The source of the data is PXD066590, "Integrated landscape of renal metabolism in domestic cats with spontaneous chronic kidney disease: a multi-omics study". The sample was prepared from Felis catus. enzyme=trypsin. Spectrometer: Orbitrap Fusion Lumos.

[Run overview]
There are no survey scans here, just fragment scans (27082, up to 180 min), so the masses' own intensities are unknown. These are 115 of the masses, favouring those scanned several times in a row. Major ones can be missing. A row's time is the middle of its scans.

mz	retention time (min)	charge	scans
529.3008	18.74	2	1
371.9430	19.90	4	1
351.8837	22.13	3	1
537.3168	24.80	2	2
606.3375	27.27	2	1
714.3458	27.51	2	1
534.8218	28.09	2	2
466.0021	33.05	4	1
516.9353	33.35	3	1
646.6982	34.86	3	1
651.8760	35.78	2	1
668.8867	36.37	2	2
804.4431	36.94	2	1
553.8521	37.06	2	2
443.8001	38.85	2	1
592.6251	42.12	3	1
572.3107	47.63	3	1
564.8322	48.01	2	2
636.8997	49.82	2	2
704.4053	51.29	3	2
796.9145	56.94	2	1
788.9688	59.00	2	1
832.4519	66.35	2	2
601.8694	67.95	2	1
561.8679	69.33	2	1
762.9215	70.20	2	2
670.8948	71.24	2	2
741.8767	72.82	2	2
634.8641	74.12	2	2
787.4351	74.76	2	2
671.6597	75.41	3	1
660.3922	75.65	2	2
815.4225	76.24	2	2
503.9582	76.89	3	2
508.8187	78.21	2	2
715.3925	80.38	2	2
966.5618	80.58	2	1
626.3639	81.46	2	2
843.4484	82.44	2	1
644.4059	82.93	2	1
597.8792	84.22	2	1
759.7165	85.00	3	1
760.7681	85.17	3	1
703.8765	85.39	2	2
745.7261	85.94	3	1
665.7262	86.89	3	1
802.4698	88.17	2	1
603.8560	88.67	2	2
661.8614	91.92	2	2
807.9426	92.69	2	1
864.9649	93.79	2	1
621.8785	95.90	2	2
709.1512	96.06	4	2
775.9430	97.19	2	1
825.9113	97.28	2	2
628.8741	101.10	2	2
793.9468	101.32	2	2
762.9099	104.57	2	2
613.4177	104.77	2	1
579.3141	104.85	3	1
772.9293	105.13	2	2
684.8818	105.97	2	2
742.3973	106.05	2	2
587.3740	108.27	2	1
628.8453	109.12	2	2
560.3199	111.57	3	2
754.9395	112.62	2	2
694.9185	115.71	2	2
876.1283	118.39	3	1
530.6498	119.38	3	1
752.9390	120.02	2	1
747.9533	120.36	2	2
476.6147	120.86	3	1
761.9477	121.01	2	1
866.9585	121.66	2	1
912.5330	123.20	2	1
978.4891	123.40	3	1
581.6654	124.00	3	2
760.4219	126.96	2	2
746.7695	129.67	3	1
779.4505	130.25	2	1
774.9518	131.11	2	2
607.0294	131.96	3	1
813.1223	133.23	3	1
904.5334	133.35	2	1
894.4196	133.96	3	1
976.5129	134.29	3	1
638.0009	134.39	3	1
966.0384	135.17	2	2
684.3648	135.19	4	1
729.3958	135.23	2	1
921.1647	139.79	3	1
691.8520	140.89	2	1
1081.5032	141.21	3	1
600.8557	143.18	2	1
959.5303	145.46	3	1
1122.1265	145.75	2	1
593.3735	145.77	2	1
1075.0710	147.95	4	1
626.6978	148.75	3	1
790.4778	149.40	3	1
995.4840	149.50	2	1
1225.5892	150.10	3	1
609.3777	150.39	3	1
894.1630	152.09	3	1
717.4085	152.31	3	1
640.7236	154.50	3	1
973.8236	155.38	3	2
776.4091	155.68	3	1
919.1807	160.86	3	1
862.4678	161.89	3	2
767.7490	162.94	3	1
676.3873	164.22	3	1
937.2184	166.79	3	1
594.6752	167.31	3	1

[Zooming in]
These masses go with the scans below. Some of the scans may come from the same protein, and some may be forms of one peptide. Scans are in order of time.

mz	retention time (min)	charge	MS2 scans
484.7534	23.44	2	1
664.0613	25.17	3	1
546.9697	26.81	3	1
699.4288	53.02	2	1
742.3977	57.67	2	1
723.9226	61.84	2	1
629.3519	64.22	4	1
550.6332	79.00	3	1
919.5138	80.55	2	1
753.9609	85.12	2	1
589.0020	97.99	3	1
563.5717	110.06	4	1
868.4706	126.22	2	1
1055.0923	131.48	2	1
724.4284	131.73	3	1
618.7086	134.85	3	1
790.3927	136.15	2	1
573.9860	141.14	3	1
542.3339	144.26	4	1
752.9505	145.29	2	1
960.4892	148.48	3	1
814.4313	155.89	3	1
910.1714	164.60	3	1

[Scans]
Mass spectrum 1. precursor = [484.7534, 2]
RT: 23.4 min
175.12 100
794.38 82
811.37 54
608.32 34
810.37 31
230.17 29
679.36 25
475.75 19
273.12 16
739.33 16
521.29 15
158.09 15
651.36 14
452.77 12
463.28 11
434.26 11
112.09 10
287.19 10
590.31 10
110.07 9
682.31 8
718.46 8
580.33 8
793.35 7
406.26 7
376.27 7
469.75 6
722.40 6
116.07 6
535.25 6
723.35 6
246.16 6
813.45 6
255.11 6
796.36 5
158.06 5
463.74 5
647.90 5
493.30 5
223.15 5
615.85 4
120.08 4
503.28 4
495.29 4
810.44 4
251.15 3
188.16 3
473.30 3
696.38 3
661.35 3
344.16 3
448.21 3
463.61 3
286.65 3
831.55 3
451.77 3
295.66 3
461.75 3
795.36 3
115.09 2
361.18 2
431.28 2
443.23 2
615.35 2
Assignment: [TMT6plex]-GFSSADR, probability 0.99
From: Aminopeptidase (ENPEP, A0ABI7YXB6)
Peak identities:
- 112.09: imm R-NH3
- 120.08: imm F
- 158.09: y1-NH3
- 175.12: y1
- 230.17: intact tag
- 273.12: y2-NH3
- 287.19: b1
- 344.16: y3-NH3
- 361.18: y3
- 406.26: a2
- 434.26: b2
- 448.21: y4
- 475.75: prec-H2O^2
- 493.30: a3
- 503.28: b3-H2O
- 521.29: b3
- 535.25: y5
- 580.33: a4
- 590.31: b4-H2O
- 608.32: b4
- 651.36: a5
- 661.35: b5-H2O
- 679.36: b5
- 682.31: y6
- 794.38: b6

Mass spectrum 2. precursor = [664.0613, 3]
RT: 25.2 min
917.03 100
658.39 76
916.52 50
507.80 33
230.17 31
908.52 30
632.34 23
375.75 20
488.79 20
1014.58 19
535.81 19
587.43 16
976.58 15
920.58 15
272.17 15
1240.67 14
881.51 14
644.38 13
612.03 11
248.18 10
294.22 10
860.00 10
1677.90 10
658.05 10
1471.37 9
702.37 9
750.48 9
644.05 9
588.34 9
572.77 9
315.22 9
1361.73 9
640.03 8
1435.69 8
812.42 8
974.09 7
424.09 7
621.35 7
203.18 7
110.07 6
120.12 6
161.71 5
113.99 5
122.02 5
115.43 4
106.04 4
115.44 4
Assignment: [TMT6plex]-K[TMT6plex]YPEAGAGEK[TMT6plex]PR, probability 0.99
From: Aminopeptidase (ENPEP, A0ABI7YXB6)
Peak identities:
- 230.17: intact tag
- 272.17: y2
- 294.22: b1^2
- 315.22: y3^2
- 375.75: b2^2
- 488.79: b4^2
- 507.80: y8^2
- 587.43: b1
- 588.34: b7^2
- 658.05: prec-H2O^3
- 658.39: prec-NH3^3
- 702.37: y11^2
- 750.48: b2
- 860.00: b10^2
- 908.52: b11^2
- 976.58: b4
- 1014.58: y8
- 1240.67: y10
- 1361.73: b9

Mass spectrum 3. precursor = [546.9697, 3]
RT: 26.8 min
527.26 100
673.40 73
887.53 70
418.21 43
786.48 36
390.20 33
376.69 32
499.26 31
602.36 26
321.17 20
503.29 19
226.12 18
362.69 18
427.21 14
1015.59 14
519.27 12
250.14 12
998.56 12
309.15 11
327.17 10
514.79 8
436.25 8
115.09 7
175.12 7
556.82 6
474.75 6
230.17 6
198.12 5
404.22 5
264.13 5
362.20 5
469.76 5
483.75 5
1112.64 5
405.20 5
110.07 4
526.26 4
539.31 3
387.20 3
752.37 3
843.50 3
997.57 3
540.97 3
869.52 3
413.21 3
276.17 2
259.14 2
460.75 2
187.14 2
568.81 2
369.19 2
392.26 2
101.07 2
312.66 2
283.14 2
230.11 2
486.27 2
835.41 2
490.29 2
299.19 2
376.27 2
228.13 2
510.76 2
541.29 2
Assignment: [TMT6plex]-C[Carbamidomethyl]HPQTIAVVQTR, probability 0.99
From: Glycine cleavage system P protein (GLDC, A0ABI7X759)
Peak identities:
- 101.07: imm Q
- 110.07: imm H
- 175.12: y1
- 198.12: internal PQ-CO
- 226.12: internal PQ
- 228.13: internal VQ
- 230.11: internal QT
- 230.17: intact tag
- 259.14: y2-NH3
- 264.13: b2^2
- 276.17: y2
- 309.15: internal PQT-H2O
- 312.66: b3^2
- 327.17: internal PQT
- 362.20: a1
- 376.69: b4^2
- 387.20: y3-NH3
- 390.20: b1
- 404.22: y3
- 418.21: b5-H2O^2
- 427.21: b5^2
- 474.75: b6-H2O^2
- 483.75: b6^2
- 486.27: y4-NH3
- 499.26: a2
- 503.29: y4
- 510.76: b7-NH3^2
- 519.27: b7^2
- 527.26: b2
- 540.97: prec-H2O^3
- 541.29: prec-NH3^3
- 556.82: y10^2
- 568.81: b8^2
- 602.36: y5
- 673.40: y6
- 752.37: b4
- 786.48: y7
- 835.41: b5-H2O
- 869.52: y8-H2O
- 887.53: y8
- 997.57: y9-H2O
- 998.56: y9-NH3
- 1015.59: y9
- 1112.64: y10

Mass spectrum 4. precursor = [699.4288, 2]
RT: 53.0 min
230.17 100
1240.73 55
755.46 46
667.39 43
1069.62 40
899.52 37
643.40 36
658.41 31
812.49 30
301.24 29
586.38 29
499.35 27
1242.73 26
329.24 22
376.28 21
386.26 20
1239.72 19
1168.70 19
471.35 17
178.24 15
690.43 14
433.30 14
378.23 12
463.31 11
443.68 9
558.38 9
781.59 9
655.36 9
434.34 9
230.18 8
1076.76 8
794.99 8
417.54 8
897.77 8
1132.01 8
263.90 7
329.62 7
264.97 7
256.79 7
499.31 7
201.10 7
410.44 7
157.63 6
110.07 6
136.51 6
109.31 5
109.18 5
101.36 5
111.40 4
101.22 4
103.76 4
Assignment: [TMT6plex]-VGLSGPPGAGK[TMT6plex], probability 0.99
From: Metabolism of cobalamin associated A (MMAA, A0ABI7ZM88)
Peak identities:
- 230.17: intact tag
- 301.24: a1
- 329.24: b1
- 376.28: y1
- 378.23: y6^2
- 386.26: b2
- 433.30: y2
- 471.35: a3
- 499.35: b3
- 558.38: a4
- 586.38: b4
- 643.40: b5
- 658.41: y5
- 690.43: prec-H2O^2
- 755.46: y6
- 812.49: y7
- 899.52: y8
- 1069.62: y10

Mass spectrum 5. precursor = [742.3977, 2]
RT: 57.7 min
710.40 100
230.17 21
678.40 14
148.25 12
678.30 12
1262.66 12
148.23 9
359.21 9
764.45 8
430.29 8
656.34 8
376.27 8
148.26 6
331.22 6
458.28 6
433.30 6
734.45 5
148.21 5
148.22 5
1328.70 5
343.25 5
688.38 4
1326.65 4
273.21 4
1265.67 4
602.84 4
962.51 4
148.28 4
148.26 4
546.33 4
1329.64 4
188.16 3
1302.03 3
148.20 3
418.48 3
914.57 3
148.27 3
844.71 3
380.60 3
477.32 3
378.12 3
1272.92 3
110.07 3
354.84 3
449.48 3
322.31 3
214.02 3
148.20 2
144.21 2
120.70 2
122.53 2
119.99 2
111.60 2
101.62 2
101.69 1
Assignment: [TMT6plex]-EVM[Oxidation]DTWTK[TMT6plex], probability 0.90
From: Aminopeptidase (ENPEP, A0ABI7YXB6)
Peak identities:
- 230.17: intact tag
- 331.22: a1
- 359.21: b1
- 376.27: y1
- 430.29: a2
- 458.28: b2
- 477.32: y2
- 656.34: b4-CH4SO
- 710.40: prec-CH4SO^2
- 764.45: y4
- 962.51: y6-CH4SO

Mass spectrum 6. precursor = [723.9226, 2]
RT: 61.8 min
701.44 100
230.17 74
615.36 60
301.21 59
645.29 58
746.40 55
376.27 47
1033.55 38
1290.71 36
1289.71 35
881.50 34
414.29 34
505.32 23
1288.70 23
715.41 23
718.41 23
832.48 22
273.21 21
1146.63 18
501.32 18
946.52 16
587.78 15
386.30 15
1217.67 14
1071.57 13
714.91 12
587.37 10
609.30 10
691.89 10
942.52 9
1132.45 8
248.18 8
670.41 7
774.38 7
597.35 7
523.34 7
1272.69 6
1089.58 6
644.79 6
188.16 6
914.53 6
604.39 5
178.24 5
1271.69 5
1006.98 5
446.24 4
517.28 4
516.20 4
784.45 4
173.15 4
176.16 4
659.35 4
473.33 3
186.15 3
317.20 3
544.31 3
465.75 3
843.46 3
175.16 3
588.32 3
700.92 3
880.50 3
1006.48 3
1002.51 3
Assignment: [TMT6plex]-AISNMPVEK[TMT6plex], probability 0.99
From: Aminopeptidase (ENPEP, A0ABI7YXB6)
Peak identities:
- 230.17: intact tag
- 273.21: a1
- 301.21: b1
- 376.27: y1
- 386.30: a2
- 414.29: b2
- 473.33: a3
- 501.32: b3
- 505.32: y2
- 517.28: y7^2
- 587.37: a4
- 597.35: b4-H2O
- 604.39: y3
- 615.36: b4
- 701.44: y4
- 714.91: prec-H2O^2
- 715.41: prec-NH3^2
- 718.41: a5
- 746.40: b5
- 832.48: y5
- 843.46: b6
- 914.53: a7
- 942.52: b7
- 946.52: y6
- 1033.55: y7
- 1071.57: b8
- 1146.63: y8

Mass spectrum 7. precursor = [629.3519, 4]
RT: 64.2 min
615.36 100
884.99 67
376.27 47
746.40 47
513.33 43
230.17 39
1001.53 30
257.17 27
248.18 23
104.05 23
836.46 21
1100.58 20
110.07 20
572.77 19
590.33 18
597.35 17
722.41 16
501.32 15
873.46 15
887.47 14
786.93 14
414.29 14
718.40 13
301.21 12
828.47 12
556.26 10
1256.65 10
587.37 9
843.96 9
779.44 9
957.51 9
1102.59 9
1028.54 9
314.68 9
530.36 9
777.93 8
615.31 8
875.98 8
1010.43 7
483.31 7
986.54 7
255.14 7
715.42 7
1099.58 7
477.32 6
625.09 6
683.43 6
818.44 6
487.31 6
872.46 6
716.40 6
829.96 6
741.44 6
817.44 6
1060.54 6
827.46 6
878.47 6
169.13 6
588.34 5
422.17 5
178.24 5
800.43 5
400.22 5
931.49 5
Compared with scan 6, the neutral mass is about 1067.55 Da heavier. Shared peaks include that scan's b1, b2, b3, b4, b5 and y1.
Assignment: [TMT6plex]-AISNMPVEK[TMT6plex]EESLDHK[TMT6plex], probability 0.99
From: Aminopeptidase (ENPEP, A0ABI7YXB6)
Peak identities:
- 104.05: imm M
- 110.07: imm H
- 230.17: intact tag
- 257.17: y2^2
- 301.21: b1
- 314.68: y3^2
- 376.27: y1
- 414.29: b2
- 483.31: b3-H2O
- 487.31: internal EK[TMT6plex]
- 501.32: b3
- 513.33: y2
- 587.37: a4
- 590.33: y11^3
- 597.35: b4-H2O
- 615.36: b4
- 625.09: prec-NH3^4
- 683.43: internal PVEK[TMT6plex]
- 715.42: internal VEK[TMT6plex]E
- 718.40: a5
- 722.41: y8^2
- 741.44: y4
- 746.40: b5
- 777.93: y9-H2O^2
- 779.44: b10^2
- 786.93: y9^2
- 827.46: y10-H2O^2
- 828.47: y5
- 836.46: y10^2
- 843.96: b11^2
- 875.98: y11-H2O^2
- 878.47: b12-H2O^2
- 884.99: y11^2
- 887.47: b12^2
- 957.51: y6
- 1001.53: b14^2

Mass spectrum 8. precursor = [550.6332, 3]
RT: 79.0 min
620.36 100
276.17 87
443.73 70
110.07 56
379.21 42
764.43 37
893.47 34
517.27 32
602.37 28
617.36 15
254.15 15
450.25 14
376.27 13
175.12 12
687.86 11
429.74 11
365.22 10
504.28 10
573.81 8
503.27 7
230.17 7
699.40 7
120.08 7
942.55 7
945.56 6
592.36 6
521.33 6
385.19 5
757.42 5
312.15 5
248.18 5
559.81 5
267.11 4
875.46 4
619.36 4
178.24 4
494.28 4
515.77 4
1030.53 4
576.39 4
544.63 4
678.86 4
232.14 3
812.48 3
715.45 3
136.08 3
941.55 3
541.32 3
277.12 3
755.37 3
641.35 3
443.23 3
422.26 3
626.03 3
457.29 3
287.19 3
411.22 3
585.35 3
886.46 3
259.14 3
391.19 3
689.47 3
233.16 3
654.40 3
Assignment: [TMT6plex]-GYVAHEFILDTR, probability 0.99
From: Glycine cleavage system P protein (GLDC, A0ABI7X759)
Peak identities:
- 110.07: imm H
- 120.08: imm F
- 136.08: imm Y
- 175.12: y1
- 230.17: intact tag
- 259.14: y2-NH3
- 267.11: internal HE
- 276.17: y2
- 277.12: internal EF
- 287.19: b1
- 379.21: b5^2
- 391.19: y3
- 422.26: a2
- 443.73: b6^2
- 450.25: b2
- 504.28: y4
- 515.77: y8^2
- 517.27: b7^2
- 521.33: a3
- 544.63: prec-H2O^3
- 573.81: b8^2
- 592.36: a4
- 617.36: y5
- 620.36: b4
- 678.86: b10-H2O^2
- 687.86: b10^2
- 757.42: b5
- 764.43: y6
- 875.46: y7-H2O
- 886.46: b6
- 893.47: y7
- 1030.53: y8

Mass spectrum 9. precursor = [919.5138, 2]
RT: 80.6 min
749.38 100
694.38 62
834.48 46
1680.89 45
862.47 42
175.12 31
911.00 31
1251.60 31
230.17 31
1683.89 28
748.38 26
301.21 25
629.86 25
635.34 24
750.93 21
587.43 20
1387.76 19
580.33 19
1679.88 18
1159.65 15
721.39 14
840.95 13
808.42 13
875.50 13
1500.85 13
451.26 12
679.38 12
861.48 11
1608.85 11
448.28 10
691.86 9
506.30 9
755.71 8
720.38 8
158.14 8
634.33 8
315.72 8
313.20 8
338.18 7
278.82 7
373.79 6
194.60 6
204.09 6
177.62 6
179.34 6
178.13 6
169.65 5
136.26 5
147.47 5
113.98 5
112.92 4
Assignment: [TMT6plex]-K[TMT6plex]WQEEVELYR, probability 0.99
From: Apolipoprotein A-I (APOA1, A0ABI7YH13)
Peak identities:
- 175.12: y1
- 230.17: intact tag
- 338.18: y2
- 451.26: y3
- 580.33: b5^2
- 587.43: b1
- 629.86: b6^2
- 679.38: y5
- 694.38: b7^2
- 750.93: b8^2
- 808.42: y6
- 911.00: prec-NH3^2
- 1159.65: b5
- 1251.60: y9
- 1387.76: b7
- 1500.85: b8

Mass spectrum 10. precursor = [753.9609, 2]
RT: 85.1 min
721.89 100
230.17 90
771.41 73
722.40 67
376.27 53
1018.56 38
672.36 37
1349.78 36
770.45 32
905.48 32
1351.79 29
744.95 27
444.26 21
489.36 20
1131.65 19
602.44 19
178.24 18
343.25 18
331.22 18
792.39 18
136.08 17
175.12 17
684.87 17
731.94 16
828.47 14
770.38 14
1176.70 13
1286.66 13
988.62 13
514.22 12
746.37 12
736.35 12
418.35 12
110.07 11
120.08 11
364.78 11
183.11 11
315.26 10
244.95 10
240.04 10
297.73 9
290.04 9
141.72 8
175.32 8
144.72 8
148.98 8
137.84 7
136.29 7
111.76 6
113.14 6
Assignment: [TMT6plex]-TSTSEGLLLK[TMT6plex], probability 0.99
From: Large ribosomal subunit protein uL1m (MRPL1, A0ABI7ZLU2)
Peak identities:
- 230.17: intact tag
- 331.22: b1
- 376.27: y1
- 489.36: y2
- 602.44: y3
- 744.95: prec-H2O^2
- 792.39: b6
- 905.48: b7
- 988.62: y7
- 1018.56: b8
- 1131.65: b9
- 1176.70: y9

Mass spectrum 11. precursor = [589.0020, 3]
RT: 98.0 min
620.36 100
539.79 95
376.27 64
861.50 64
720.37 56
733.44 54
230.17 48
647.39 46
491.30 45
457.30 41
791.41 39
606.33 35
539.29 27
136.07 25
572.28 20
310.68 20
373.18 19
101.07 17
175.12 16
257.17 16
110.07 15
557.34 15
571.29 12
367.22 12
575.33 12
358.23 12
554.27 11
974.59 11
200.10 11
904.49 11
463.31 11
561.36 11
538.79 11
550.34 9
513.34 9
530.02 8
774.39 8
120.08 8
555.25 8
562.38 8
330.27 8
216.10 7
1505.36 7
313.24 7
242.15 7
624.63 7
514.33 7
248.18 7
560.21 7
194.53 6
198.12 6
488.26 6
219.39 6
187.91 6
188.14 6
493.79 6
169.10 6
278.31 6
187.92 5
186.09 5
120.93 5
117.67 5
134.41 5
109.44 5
Assignment: [TMT6plex]-QVYIQLANDDK[TMT6plex], probability 0.99
From: Transcription factor A, mitochondrial (TFAM, A0ABI7ZCS7)
Peak identities:
- 101.07: imm Q
- 136.07: imm Y
- 186.09: internal AN
- 230.17: intact tag
- 242.15: internal IQ
- 358.23: b1
- 376.27: y1
- 457.30: b2
- 491.30: y2
- 606.33: y3
- 620.36: b3
- 720.37: y4
- 733.44: b4
- 774.39: y5-NH3
- 791.41: y5
- 861.50: b5
- 904.49: y6
- 974.59: b6

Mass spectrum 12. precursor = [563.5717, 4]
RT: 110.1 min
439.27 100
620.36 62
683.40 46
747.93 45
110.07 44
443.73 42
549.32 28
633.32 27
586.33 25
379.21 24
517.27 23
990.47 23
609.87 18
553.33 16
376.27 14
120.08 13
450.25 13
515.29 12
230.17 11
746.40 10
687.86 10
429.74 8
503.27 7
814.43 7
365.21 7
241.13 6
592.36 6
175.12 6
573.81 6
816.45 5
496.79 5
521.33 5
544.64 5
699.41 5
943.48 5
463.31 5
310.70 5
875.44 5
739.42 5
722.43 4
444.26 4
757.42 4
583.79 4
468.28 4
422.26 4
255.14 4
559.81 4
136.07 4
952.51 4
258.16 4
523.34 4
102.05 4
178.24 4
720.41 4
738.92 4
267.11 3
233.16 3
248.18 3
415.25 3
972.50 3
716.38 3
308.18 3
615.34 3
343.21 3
Compared with scan 8, the neutral mass is about 601.38 Da heavier. The peaks in common include that scan's b2, b4, b5, b5^2, b6^2, b7^2, b8^2 and b10^2.
Assignment: [TMT6plex]-GYVAHEFILDTRPFK[TMT6plex], probability 0.99
From: Glycine cleavage system P protein (GLDC, A0ABI7X759)
Peak identities:
- 102.05: imm E
- 110.07: imm H
- 120.08: imm F
- 136.07: imm Y
- 230.17: intact tag
- 258.16: internal TR
- 267.11: internal HE
- 310.70: y3^2
- 376.27: y1
- 379.21: b5^2
- 422.26: a2
- 439.27: y5^2
- 443.73: b6^2
- 450.25: b2
- 496.79: y6^2
- 517.27: b7^2
- 521.33: a3
- 523.34: y2
- 549.32: b3
- 553.33: y7^2
- 573.81: b8^2
- 592.36: a4
- 609.87: y8^2
- 620.36: b4
- 683.40: y9^2
- 687.86: b10^2
- 738.92: y10-H2O^2
- 739.42: y10-H2O^2 M+1
- 747.93: y10^2
- 757.42: b5

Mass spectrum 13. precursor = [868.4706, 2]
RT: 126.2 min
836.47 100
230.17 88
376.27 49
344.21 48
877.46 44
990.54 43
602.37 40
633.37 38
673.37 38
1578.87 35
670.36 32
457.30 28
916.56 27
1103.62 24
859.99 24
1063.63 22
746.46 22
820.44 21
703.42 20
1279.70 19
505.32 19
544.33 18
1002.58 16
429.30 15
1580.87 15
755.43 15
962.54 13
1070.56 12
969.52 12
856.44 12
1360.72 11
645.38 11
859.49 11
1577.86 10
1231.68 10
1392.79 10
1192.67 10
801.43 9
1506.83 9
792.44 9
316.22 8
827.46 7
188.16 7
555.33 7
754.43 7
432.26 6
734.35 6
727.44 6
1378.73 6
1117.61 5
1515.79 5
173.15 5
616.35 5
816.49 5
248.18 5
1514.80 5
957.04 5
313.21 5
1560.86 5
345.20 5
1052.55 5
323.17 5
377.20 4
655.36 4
Assignment: [TMT6plex]-M[Oxidation]LEDWITPEK[TMT6plex], probability 0.90
From: Aminopeptidase (ENPEP, A0ABI7YXB6)
Peak identities:
- 230.17: intact tag
- 376.27: y1
- 377.20: b1
- 505.32: y2
- 555.33: b3-CH4SO
- 602.37: y3
- 670.36: b4-CH4SO
- 703.42: y4
- 734.35: b4
- 816.49: y5
- 836.47: prec-CH4SO^2
- 856.44: b5-CH4SO
- 969.52: b6-CH4SO
- 1002.58: y6
- 1070.56: b7-CH4SO
- 1117.61: y7

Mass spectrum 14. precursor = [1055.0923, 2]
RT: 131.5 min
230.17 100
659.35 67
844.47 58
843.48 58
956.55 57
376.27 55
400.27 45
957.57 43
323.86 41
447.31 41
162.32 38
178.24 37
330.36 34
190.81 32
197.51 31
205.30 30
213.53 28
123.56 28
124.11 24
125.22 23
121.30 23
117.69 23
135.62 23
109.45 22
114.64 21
Assignment: [TMT6plex]-QATEIAILNANYMAK[TMT6plex], probability 0.90
From: Glycine cleavage system P protein (GLDC, A0ABI7X759)
Peak identities:
- 230.17: intact tag
- 376.27: y1
- 447.31: y2
- 659.35: b4
- 843.48: b6
- 844.47: b6 M+1
- 956.55: b7

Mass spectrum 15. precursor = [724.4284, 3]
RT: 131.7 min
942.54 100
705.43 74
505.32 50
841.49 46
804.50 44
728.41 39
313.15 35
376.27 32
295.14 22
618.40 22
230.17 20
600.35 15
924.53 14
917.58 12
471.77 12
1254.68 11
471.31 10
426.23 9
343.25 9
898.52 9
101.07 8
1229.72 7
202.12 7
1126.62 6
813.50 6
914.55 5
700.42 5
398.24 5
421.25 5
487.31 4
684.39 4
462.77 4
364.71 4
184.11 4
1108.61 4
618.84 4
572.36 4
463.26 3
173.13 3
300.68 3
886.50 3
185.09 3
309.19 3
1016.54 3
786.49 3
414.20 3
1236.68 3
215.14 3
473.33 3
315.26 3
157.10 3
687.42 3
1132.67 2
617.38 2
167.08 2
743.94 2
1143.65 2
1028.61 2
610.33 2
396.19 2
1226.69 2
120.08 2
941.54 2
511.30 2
Assignment: [TMT6plex]-IQEQLTPSQIVSLEK[TMT6plex], probability 0.99
From: Transcription factor A, mitochondrial (TFAM, A0ABI7ZCS7)
Peak identities:
- 101.07: imm Q
- 157.10: internal PS-CO
- 167.08: internal PS-H2O
- 185.09: internal PS
- 215.14: internal LT
- 230.17: intact tag
- 295.14: internal PSQ-H2O
- 313.15: internal PSQ
- 315.26: a1
- 343.25: b1
- 376.27: y1
- 414.20: internal TPSQ
- 426.23: internal PSQI
- 471.31: b2
- 487.31: y2-H2O
- 505.32: y2
- 572.36: a3
- 600.35: b3
- 618.40: y3
- 687.42: y4-H2O
- 700.42: a4
- 705.43: y4
- 728.41: b4
- 786.49: y5-H2O
- 804.50: y5
- 813.50: a5
- 841.49: b5
- 914.55: a6
- 917.58: y6
- 924.53: b6-H2O
- 942.54: b6
- 1028.61: y7-NH3
- 1108.61: b8-H2O
- 1126.62: b8
- 1132.67: y8
- 1226.69: a9
- 1229.72: y9
- 1236.68: b9-H2O
- 1254.68: b9

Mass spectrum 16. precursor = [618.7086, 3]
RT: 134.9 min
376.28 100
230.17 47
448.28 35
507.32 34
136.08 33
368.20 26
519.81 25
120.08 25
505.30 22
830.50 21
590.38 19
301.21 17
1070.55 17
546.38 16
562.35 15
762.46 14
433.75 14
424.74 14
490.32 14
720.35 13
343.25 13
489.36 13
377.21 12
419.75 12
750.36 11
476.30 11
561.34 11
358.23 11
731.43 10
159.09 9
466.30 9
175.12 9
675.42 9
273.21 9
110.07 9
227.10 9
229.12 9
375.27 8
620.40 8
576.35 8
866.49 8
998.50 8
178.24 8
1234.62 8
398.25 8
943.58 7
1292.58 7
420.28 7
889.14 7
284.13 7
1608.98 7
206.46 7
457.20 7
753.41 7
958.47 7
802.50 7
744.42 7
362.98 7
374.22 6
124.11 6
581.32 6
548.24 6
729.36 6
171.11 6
Assignment: [TMT6plex]-VHN[Deamidated]ATLILSEGLK[TMT6plex], probability 0.99
From: Glycine cleavage system P protein (GLDC, A0ABI7X759)
Peak identities:
- 110.07: imm H
- 230.17: intact tag
- 368.20: b5-H2O^2
- 376.28: y1
- 377.21: b5^2
- 424.74: b6-H2O^2
- 433.75: b6^2
- 466.30: b2
- 489.36: y2
- 546.38: y3
- 581.32: b3
- 675.42: y4
- 753.41: b5
- 762.46: y5
- 866.49: b6

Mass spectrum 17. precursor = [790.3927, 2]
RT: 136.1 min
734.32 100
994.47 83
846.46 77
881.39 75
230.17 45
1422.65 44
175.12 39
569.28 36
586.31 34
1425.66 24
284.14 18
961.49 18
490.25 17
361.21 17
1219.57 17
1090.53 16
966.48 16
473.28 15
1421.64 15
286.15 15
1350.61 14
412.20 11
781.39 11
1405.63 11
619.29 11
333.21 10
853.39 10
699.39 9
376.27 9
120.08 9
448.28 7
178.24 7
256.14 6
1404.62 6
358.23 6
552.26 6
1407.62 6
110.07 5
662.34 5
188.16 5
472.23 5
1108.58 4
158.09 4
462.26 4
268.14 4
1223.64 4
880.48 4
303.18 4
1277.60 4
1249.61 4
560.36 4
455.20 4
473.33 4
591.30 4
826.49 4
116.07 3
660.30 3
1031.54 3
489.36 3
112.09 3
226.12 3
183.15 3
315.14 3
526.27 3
Assignment: [TMT6plex]-MEEDFLPWQR, probability 0.99
From: Aminopeptidase (ENPEP, A0ABI7YXB6)
Peak identities:
- 112.09: imm R-NH3
- 120.08: imm F
- 158.09: y1-NH3
- 175.12: y1
- 230.17: intact tag
- 256.14: internal PW-CO
- 284.14: internal PW
- 286.15: y2-NH3
- 303.18: y2
- 315.14: internal WQ
- 333.21: a1
- 361.21: b1
- 412.20: internal PWQ
- 462.26: a2
- 472.23: y3-NH3
- 490.25: b2
- 569.28: y4-NH3
- 586.31: y4
- 591.30: a3
- 619.29: b3
- 699.39: y5
- 734.32: b4
- 781.39: prec-H2O^2
- 846.46: y6
- 853.39: a5
- 881.39: b5
- 961.49: y7
- 966.48: a6
- 994.47: b6
- 1090.53: y8
- 1219.57: y9
- 1249.61: a8
- 1277.60: b8

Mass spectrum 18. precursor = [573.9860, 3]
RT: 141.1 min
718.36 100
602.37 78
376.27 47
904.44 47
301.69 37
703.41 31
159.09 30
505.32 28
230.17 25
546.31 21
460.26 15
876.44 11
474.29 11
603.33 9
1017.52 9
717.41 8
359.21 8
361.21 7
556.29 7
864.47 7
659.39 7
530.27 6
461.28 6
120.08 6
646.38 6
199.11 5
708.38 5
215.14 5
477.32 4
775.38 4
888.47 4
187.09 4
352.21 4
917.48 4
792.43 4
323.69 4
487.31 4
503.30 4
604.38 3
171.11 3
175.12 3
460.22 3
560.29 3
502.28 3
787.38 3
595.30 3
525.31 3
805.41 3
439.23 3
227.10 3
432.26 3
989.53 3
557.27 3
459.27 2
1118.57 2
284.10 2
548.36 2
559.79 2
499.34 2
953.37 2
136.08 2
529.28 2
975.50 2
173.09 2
Compared with scan 13, the neutral mass is about 15.99 Da lighter. Recurring here: that scan's y1, y2, y3 and y4. Shifted by that mass: that scan's b1 to 361.21, b4 to 718.36.
Assignment: [TMT6plex]-MLEDWITPEK[TMT6plex], probability 0.99
From: Aminopeptidase (ENPEP, A0ABI7YXB6)
Peak identities:
- 159.09: imm W
- 171.11: internal TP-CO
- 199.11: internal TP
- 215.14: internal IT
- 227.10: internal PE
- 230.17: intact tag
- 301.69: y3^2
- 352.21: y4^2
- 361.21: b1
- 376.27: y1
- 474.29: b2
- 487.31: y2-H2O
- 505.32: y2
- 602.37: y3
- 603.33: b3
- 703.41: y4
- 718.36: b4
- 876.44: a5
- 904.44: b5
- 989.53: a6
- 1017.52: b6
- 1118.57: b7

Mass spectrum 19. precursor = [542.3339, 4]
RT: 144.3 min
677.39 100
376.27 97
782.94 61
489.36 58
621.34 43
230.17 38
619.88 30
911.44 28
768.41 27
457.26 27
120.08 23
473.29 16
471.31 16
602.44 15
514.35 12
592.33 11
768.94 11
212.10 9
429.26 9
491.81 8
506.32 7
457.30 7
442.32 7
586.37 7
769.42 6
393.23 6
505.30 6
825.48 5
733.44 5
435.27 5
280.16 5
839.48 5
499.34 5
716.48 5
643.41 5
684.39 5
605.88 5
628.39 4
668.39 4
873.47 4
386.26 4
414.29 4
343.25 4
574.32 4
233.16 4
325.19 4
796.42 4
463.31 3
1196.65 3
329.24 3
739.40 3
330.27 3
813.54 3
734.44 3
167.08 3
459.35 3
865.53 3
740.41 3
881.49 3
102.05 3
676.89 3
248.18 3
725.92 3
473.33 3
Assignment: [TMT6plex]-YLDFLK[TMT6plex]DPNLIK[TMT6plex], probability 0.99
From: Aminopeptidase (ENPEP, A0ABI7YXB6)
Peak identities:
- 120.08: imm F
- 212.10: internal PN
- 230.17: intact tag
- 325.19: internal PNL
- 376.27: y1
- 393.23: b1
- 473.29: internal K[TMT6plex]D
- 489.36: y2
- 506.32: b2
- 586.37: internal LK[TMT6plex]D
- 602.44: y3
- 619.88: b6^2
- 621.34: b3
- 643.41: y7^2
- 668.39: b7-H2O^2
- 677.39: b7^2
- 684.39: internal K[TMT6plex]DPN
- 716.48: y4
- 725.92: b8^2
- 733.44: internal DFLK[TMT6plex]
- 740.41: a4
- 768.41: b4
- 782.94: b9^2
- 813.54: y5
- 839.48: b10^2
- 881.49: b5

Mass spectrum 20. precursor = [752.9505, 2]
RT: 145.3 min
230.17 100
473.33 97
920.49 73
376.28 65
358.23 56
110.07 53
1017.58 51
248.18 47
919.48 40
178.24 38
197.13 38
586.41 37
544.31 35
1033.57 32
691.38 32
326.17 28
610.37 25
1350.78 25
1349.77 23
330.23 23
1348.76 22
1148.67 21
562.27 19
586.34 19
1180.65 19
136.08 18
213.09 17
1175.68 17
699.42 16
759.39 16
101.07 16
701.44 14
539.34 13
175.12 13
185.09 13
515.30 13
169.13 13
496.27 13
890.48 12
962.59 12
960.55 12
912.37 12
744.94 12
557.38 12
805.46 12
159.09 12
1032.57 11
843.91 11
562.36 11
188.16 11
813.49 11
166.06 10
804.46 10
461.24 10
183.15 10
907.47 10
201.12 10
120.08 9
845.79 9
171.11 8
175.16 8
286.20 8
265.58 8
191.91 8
Assignment: [TMT6plex]-QWFLDLPK[TMT6plex], probability 0.99
From: Aminopeptidase (ENPEP, A0ABI7YXB6)
Peak identities:
- 101.07: imm Q
- 120.08: imm F
- 159.09: imm W
- 230.17: intact tag
- 326.17: internal DLP
- 330.23: a1
- 358.23: b1
- 376.28: y1
- 473.33: y2
- 544.31: b2
- 562.27: internal WFLD
- 586.41: y3
- 691.38: b3
- 701.44: y4
- 804.46: b4
- 919.48: b5
- 1032.57: b6

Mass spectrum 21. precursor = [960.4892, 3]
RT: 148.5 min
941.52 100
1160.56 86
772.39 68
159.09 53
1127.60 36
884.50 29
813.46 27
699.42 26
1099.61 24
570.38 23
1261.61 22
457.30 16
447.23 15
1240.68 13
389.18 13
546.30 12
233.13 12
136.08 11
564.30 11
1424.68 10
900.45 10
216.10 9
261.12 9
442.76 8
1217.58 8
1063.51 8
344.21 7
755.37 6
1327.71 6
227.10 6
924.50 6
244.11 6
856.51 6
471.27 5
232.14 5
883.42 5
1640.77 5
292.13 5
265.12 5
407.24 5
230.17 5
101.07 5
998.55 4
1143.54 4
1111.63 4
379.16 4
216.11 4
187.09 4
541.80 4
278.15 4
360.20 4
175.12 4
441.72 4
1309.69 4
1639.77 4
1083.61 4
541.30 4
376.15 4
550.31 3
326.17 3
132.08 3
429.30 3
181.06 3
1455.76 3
Assignment: [TMT6plex]-NLLENAGWISQYTPYQPEVSQGR, probability 0.99
From: Glycine cleavage system P protein (GLDC, A0ABI7X759)
Peak identities:
- 101.07: imm Q
- 136.08: imm Y
- 159.09: imm W
- 175.12: y1
- 216.10: internal SQ
- 216.11: internal GW-CO
- 227.10: internal PE
- 230.17: intact tag
- 232.14: y2
- 233.13: internal PY-CO
- 244.11: internal GW
- 261.12: internal PY
- 265.12: internal YT
- 292.13: internal QY
- 326.17: internal PEV
- 344.21: b1
- 360.20: y3
- 379.16: internal SQY
- 389.18: internal PYQ
- 429.30: a2
- 441.72: y8-H2O^2
- 447.23: y4
- 457.30: b2
- 546.30: y5
- 570.38: b3
- 699.42: b4
- 755.37: y7-NH3
- 772.39: y7
- 813.46: b5
- 856.51: a6
- 883.42: y8-NH3
- 884.50: b6
- 900.45: y8
- 924.50: b7-NH3
- 941.52: b7
- 1063.51: y9
- 1099.61: a8
- 1127.60: b8
- 1143.54: y10-NH3
- 1160.56: y10
- 1240.68: b9
- 1261.61: y11
- 1327.71: b10
- 1424.68: y12
- 1455.76: b11
- 1639.77: y14
- 1640.77: y14 M+1

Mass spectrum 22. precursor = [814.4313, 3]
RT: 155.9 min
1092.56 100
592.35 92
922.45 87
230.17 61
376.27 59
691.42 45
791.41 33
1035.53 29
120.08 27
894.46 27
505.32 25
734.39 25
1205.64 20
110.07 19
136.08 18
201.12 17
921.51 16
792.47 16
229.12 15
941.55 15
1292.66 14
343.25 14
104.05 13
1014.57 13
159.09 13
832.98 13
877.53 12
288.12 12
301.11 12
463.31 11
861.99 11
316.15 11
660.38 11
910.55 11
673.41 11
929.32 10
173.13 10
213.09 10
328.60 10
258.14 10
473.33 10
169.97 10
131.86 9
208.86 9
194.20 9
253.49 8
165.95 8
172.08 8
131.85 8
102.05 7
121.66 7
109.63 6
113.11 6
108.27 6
Assignment: [TMT6plex]-LFEDGMLGISLDETVSEK[TMT6plex], probability 0.99
From: Glycine cleavage system P protein (GLDC, A0ABI7X759)
Peak identities:
- 102.05: imm E
- 104.05: imm M
- 120.08: imm F
- 173.13: internal IS-CO
- 201.12: internal IS
- 229.12: internal LD
- 230.17: intact tag
- 258.14: internal GIS
- 316.15: internal SLD
- 343.25: b1
- 376.27: y1
- 505.32: y2
- 592.35: y3
- 673.41: y4-H2O
- 691.42: y4
- 734.39: b4
- 791.41: b5
- 792.47: y5
- 894.46: a6
- 921.51: y6
- 922.45: b6
- 1035.53: b7
- 1092.56: b8
- 1205.64: b9
- 1292.66: b10

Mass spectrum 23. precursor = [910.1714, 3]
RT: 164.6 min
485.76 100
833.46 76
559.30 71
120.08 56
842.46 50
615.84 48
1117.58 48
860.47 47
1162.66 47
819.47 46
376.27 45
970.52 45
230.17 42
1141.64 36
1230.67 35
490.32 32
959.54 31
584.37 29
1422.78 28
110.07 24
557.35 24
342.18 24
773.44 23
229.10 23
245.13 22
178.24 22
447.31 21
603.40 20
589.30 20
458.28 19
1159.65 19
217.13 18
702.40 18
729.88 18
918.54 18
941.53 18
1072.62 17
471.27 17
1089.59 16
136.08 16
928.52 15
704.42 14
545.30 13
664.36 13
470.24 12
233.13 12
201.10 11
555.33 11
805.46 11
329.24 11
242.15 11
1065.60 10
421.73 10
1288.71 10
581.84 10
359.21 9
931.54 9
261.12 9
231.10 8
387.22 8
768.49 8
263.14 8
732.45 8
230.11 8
Assignment: [TMT6plex]-VEPFASVLSFPYPFVSEINK[TMT6plex], probability 0.99
From: Large ribosomal subunit protein uL1m (MRPL1, A0ABI7ZLU2)
Peak identities:
- 120.08: imm F
- 136.08: imm Y
- 217.13: internal PF-CO
- 230.17: intact tag
- 233.13: internal PY-CO
- 245.13: internal PF
- 261.12: internal PY
- 329.24: b1
- 376.27: y1
- 387.22: internal SVLS
- 458.28: b2
- 490.32: y2
- 555.33: b3
- 581.84: y8^2
- 603.40: y3
- 702.40: b4
- 732.45: y4
- 773.44: b5
- 819.47: y5
- 842.46: b6-H2O
- 860.47: b6
- 918.54: y6
- 931.54: a7
- 941.53: b7-H2O
- 959.54: b7
- 1065.60: y7
- 1072.62: b8
- 1141.64: b9-H2O
- 1159.65: b9
- 1162.66: y8
- 1288.71: b10-H2O
- 1422.78: y10

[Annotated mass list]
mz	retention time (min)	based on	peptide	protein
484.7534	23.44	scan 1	[TMT6plex]-GFSSADR	ENPEP
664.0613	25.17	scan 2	[TMT6plex]-K[TMT6plex]YPEAGAGEK[TMT6plex]PR	ENPEP
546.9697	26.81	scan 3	[TMT6plex]-C[Carbamidomethyl]HPQTIAVVQTR	GLDC
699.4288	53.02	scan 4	[TMT6plex]-VGLSGPPGAGK[TMT6plex]	MMAA
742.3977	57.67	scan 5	[TMT6plex]-EVM[Oxidation]DTWTK[TMT6plex]	ENPEP
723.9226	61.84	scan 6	[TMT6plex]-AISNMPVEK[TMT6plex]	ENPEP
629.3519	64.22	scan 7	[TMT6plex]-AISNMPVEK[TMT6plex]EESLDHK[TMT6plex]	ENPEP
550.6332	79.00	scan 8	[TMT6plex]-GYVAHEFILDTR	GLDC
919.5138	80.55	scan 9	[TMT6plex]-K[TMT6plex]WQEEVELYR	APOA1
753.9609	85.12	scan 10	[TMT6plex]-TSTSEGLLLK[TMT6plex]	MRPL1
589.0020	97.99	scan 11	[TMT6plex]-QVYIQLANDDK[TMT6plex]	TFAM
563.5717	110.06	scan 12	[TMT6plex]-GYVAHEFILDTRPFK[TMT6plex]	GLDC
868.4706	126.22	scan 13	[TMT6plex]-M[Oxidation]LEDWITPEK[TMT6plex]	ENPEP
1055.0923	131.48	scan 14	[TMT6plex]-QATEIAILNANYMAK[TMT6plex]	GLDC
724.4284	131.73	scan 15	[TMT6plex]-IQEQLTPSQIVSLEK[TMT6plex]	TFAM
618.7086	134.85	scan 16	[TMT6plex]-VHN[Deamidated]ATLILSEGLK[TMT6plex]	GLDC
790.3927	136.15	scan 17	[TMT6plex]-MEEDFLPWQR	ENPEP
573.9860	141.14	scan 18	[TMT6plex]-MLEDWITPEK[TMT6plex]	ENPEP
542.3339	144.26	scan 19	[TMT6plex]-YLDFLK[TMT6plex]DPNLIK[TMT6plex]	ENPEP
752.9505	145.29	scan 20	[TMT6plex]-QWFLDLPK[TMT6plex]	ENPEP
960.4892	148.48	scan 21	[TMT6plex]-NLLENAGWISQYTPYQPEVSQGR	GLDC
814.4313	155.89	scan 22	[TMT6plex]-LFEDGMLGISLDETVSEK[TMT6plex]	GLDC
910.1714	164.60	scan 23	[TMT6plex]-VEPFASVLSFPYPFVSEINK[TMT6plex]	MRPL1

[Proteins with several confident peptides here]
- Scans 1, 2, 5, 6, 7, 13, 17, 18, 19 and 20: 9 peptides of Aminopeptidase (ENPEP, A0ABI7YXB6). These scans cover residues 250-265, 483-492, 528-535, 644-650, 680-689, 830-841, 909-920 and 943-950 of its 952 residues.
- Scans 3, 8, 12, 14, 16, 21 and 22: 7 peptides of Glycine cleavage system P protein (GLDC, A0ABI7X759). These scans cover residues 149-171, 224-235, 410-422, 461-478, 827-841 and 856-870 of its 1019 residues.
- Scans 10 and 23: 2 peptides of Large ribosomal subunit protein uL1m (MRPL1, A0ABI7ZLU2). These scans cover residues 137-156 and 297-306 of its 325 residues.
- Scans 11 and 15: 2 peptides of Transcription factor A, mitochondrial (TFAM, A0ABI7ZCS7). These scans cover residues 158-172 and 239-249 of its 287 residues.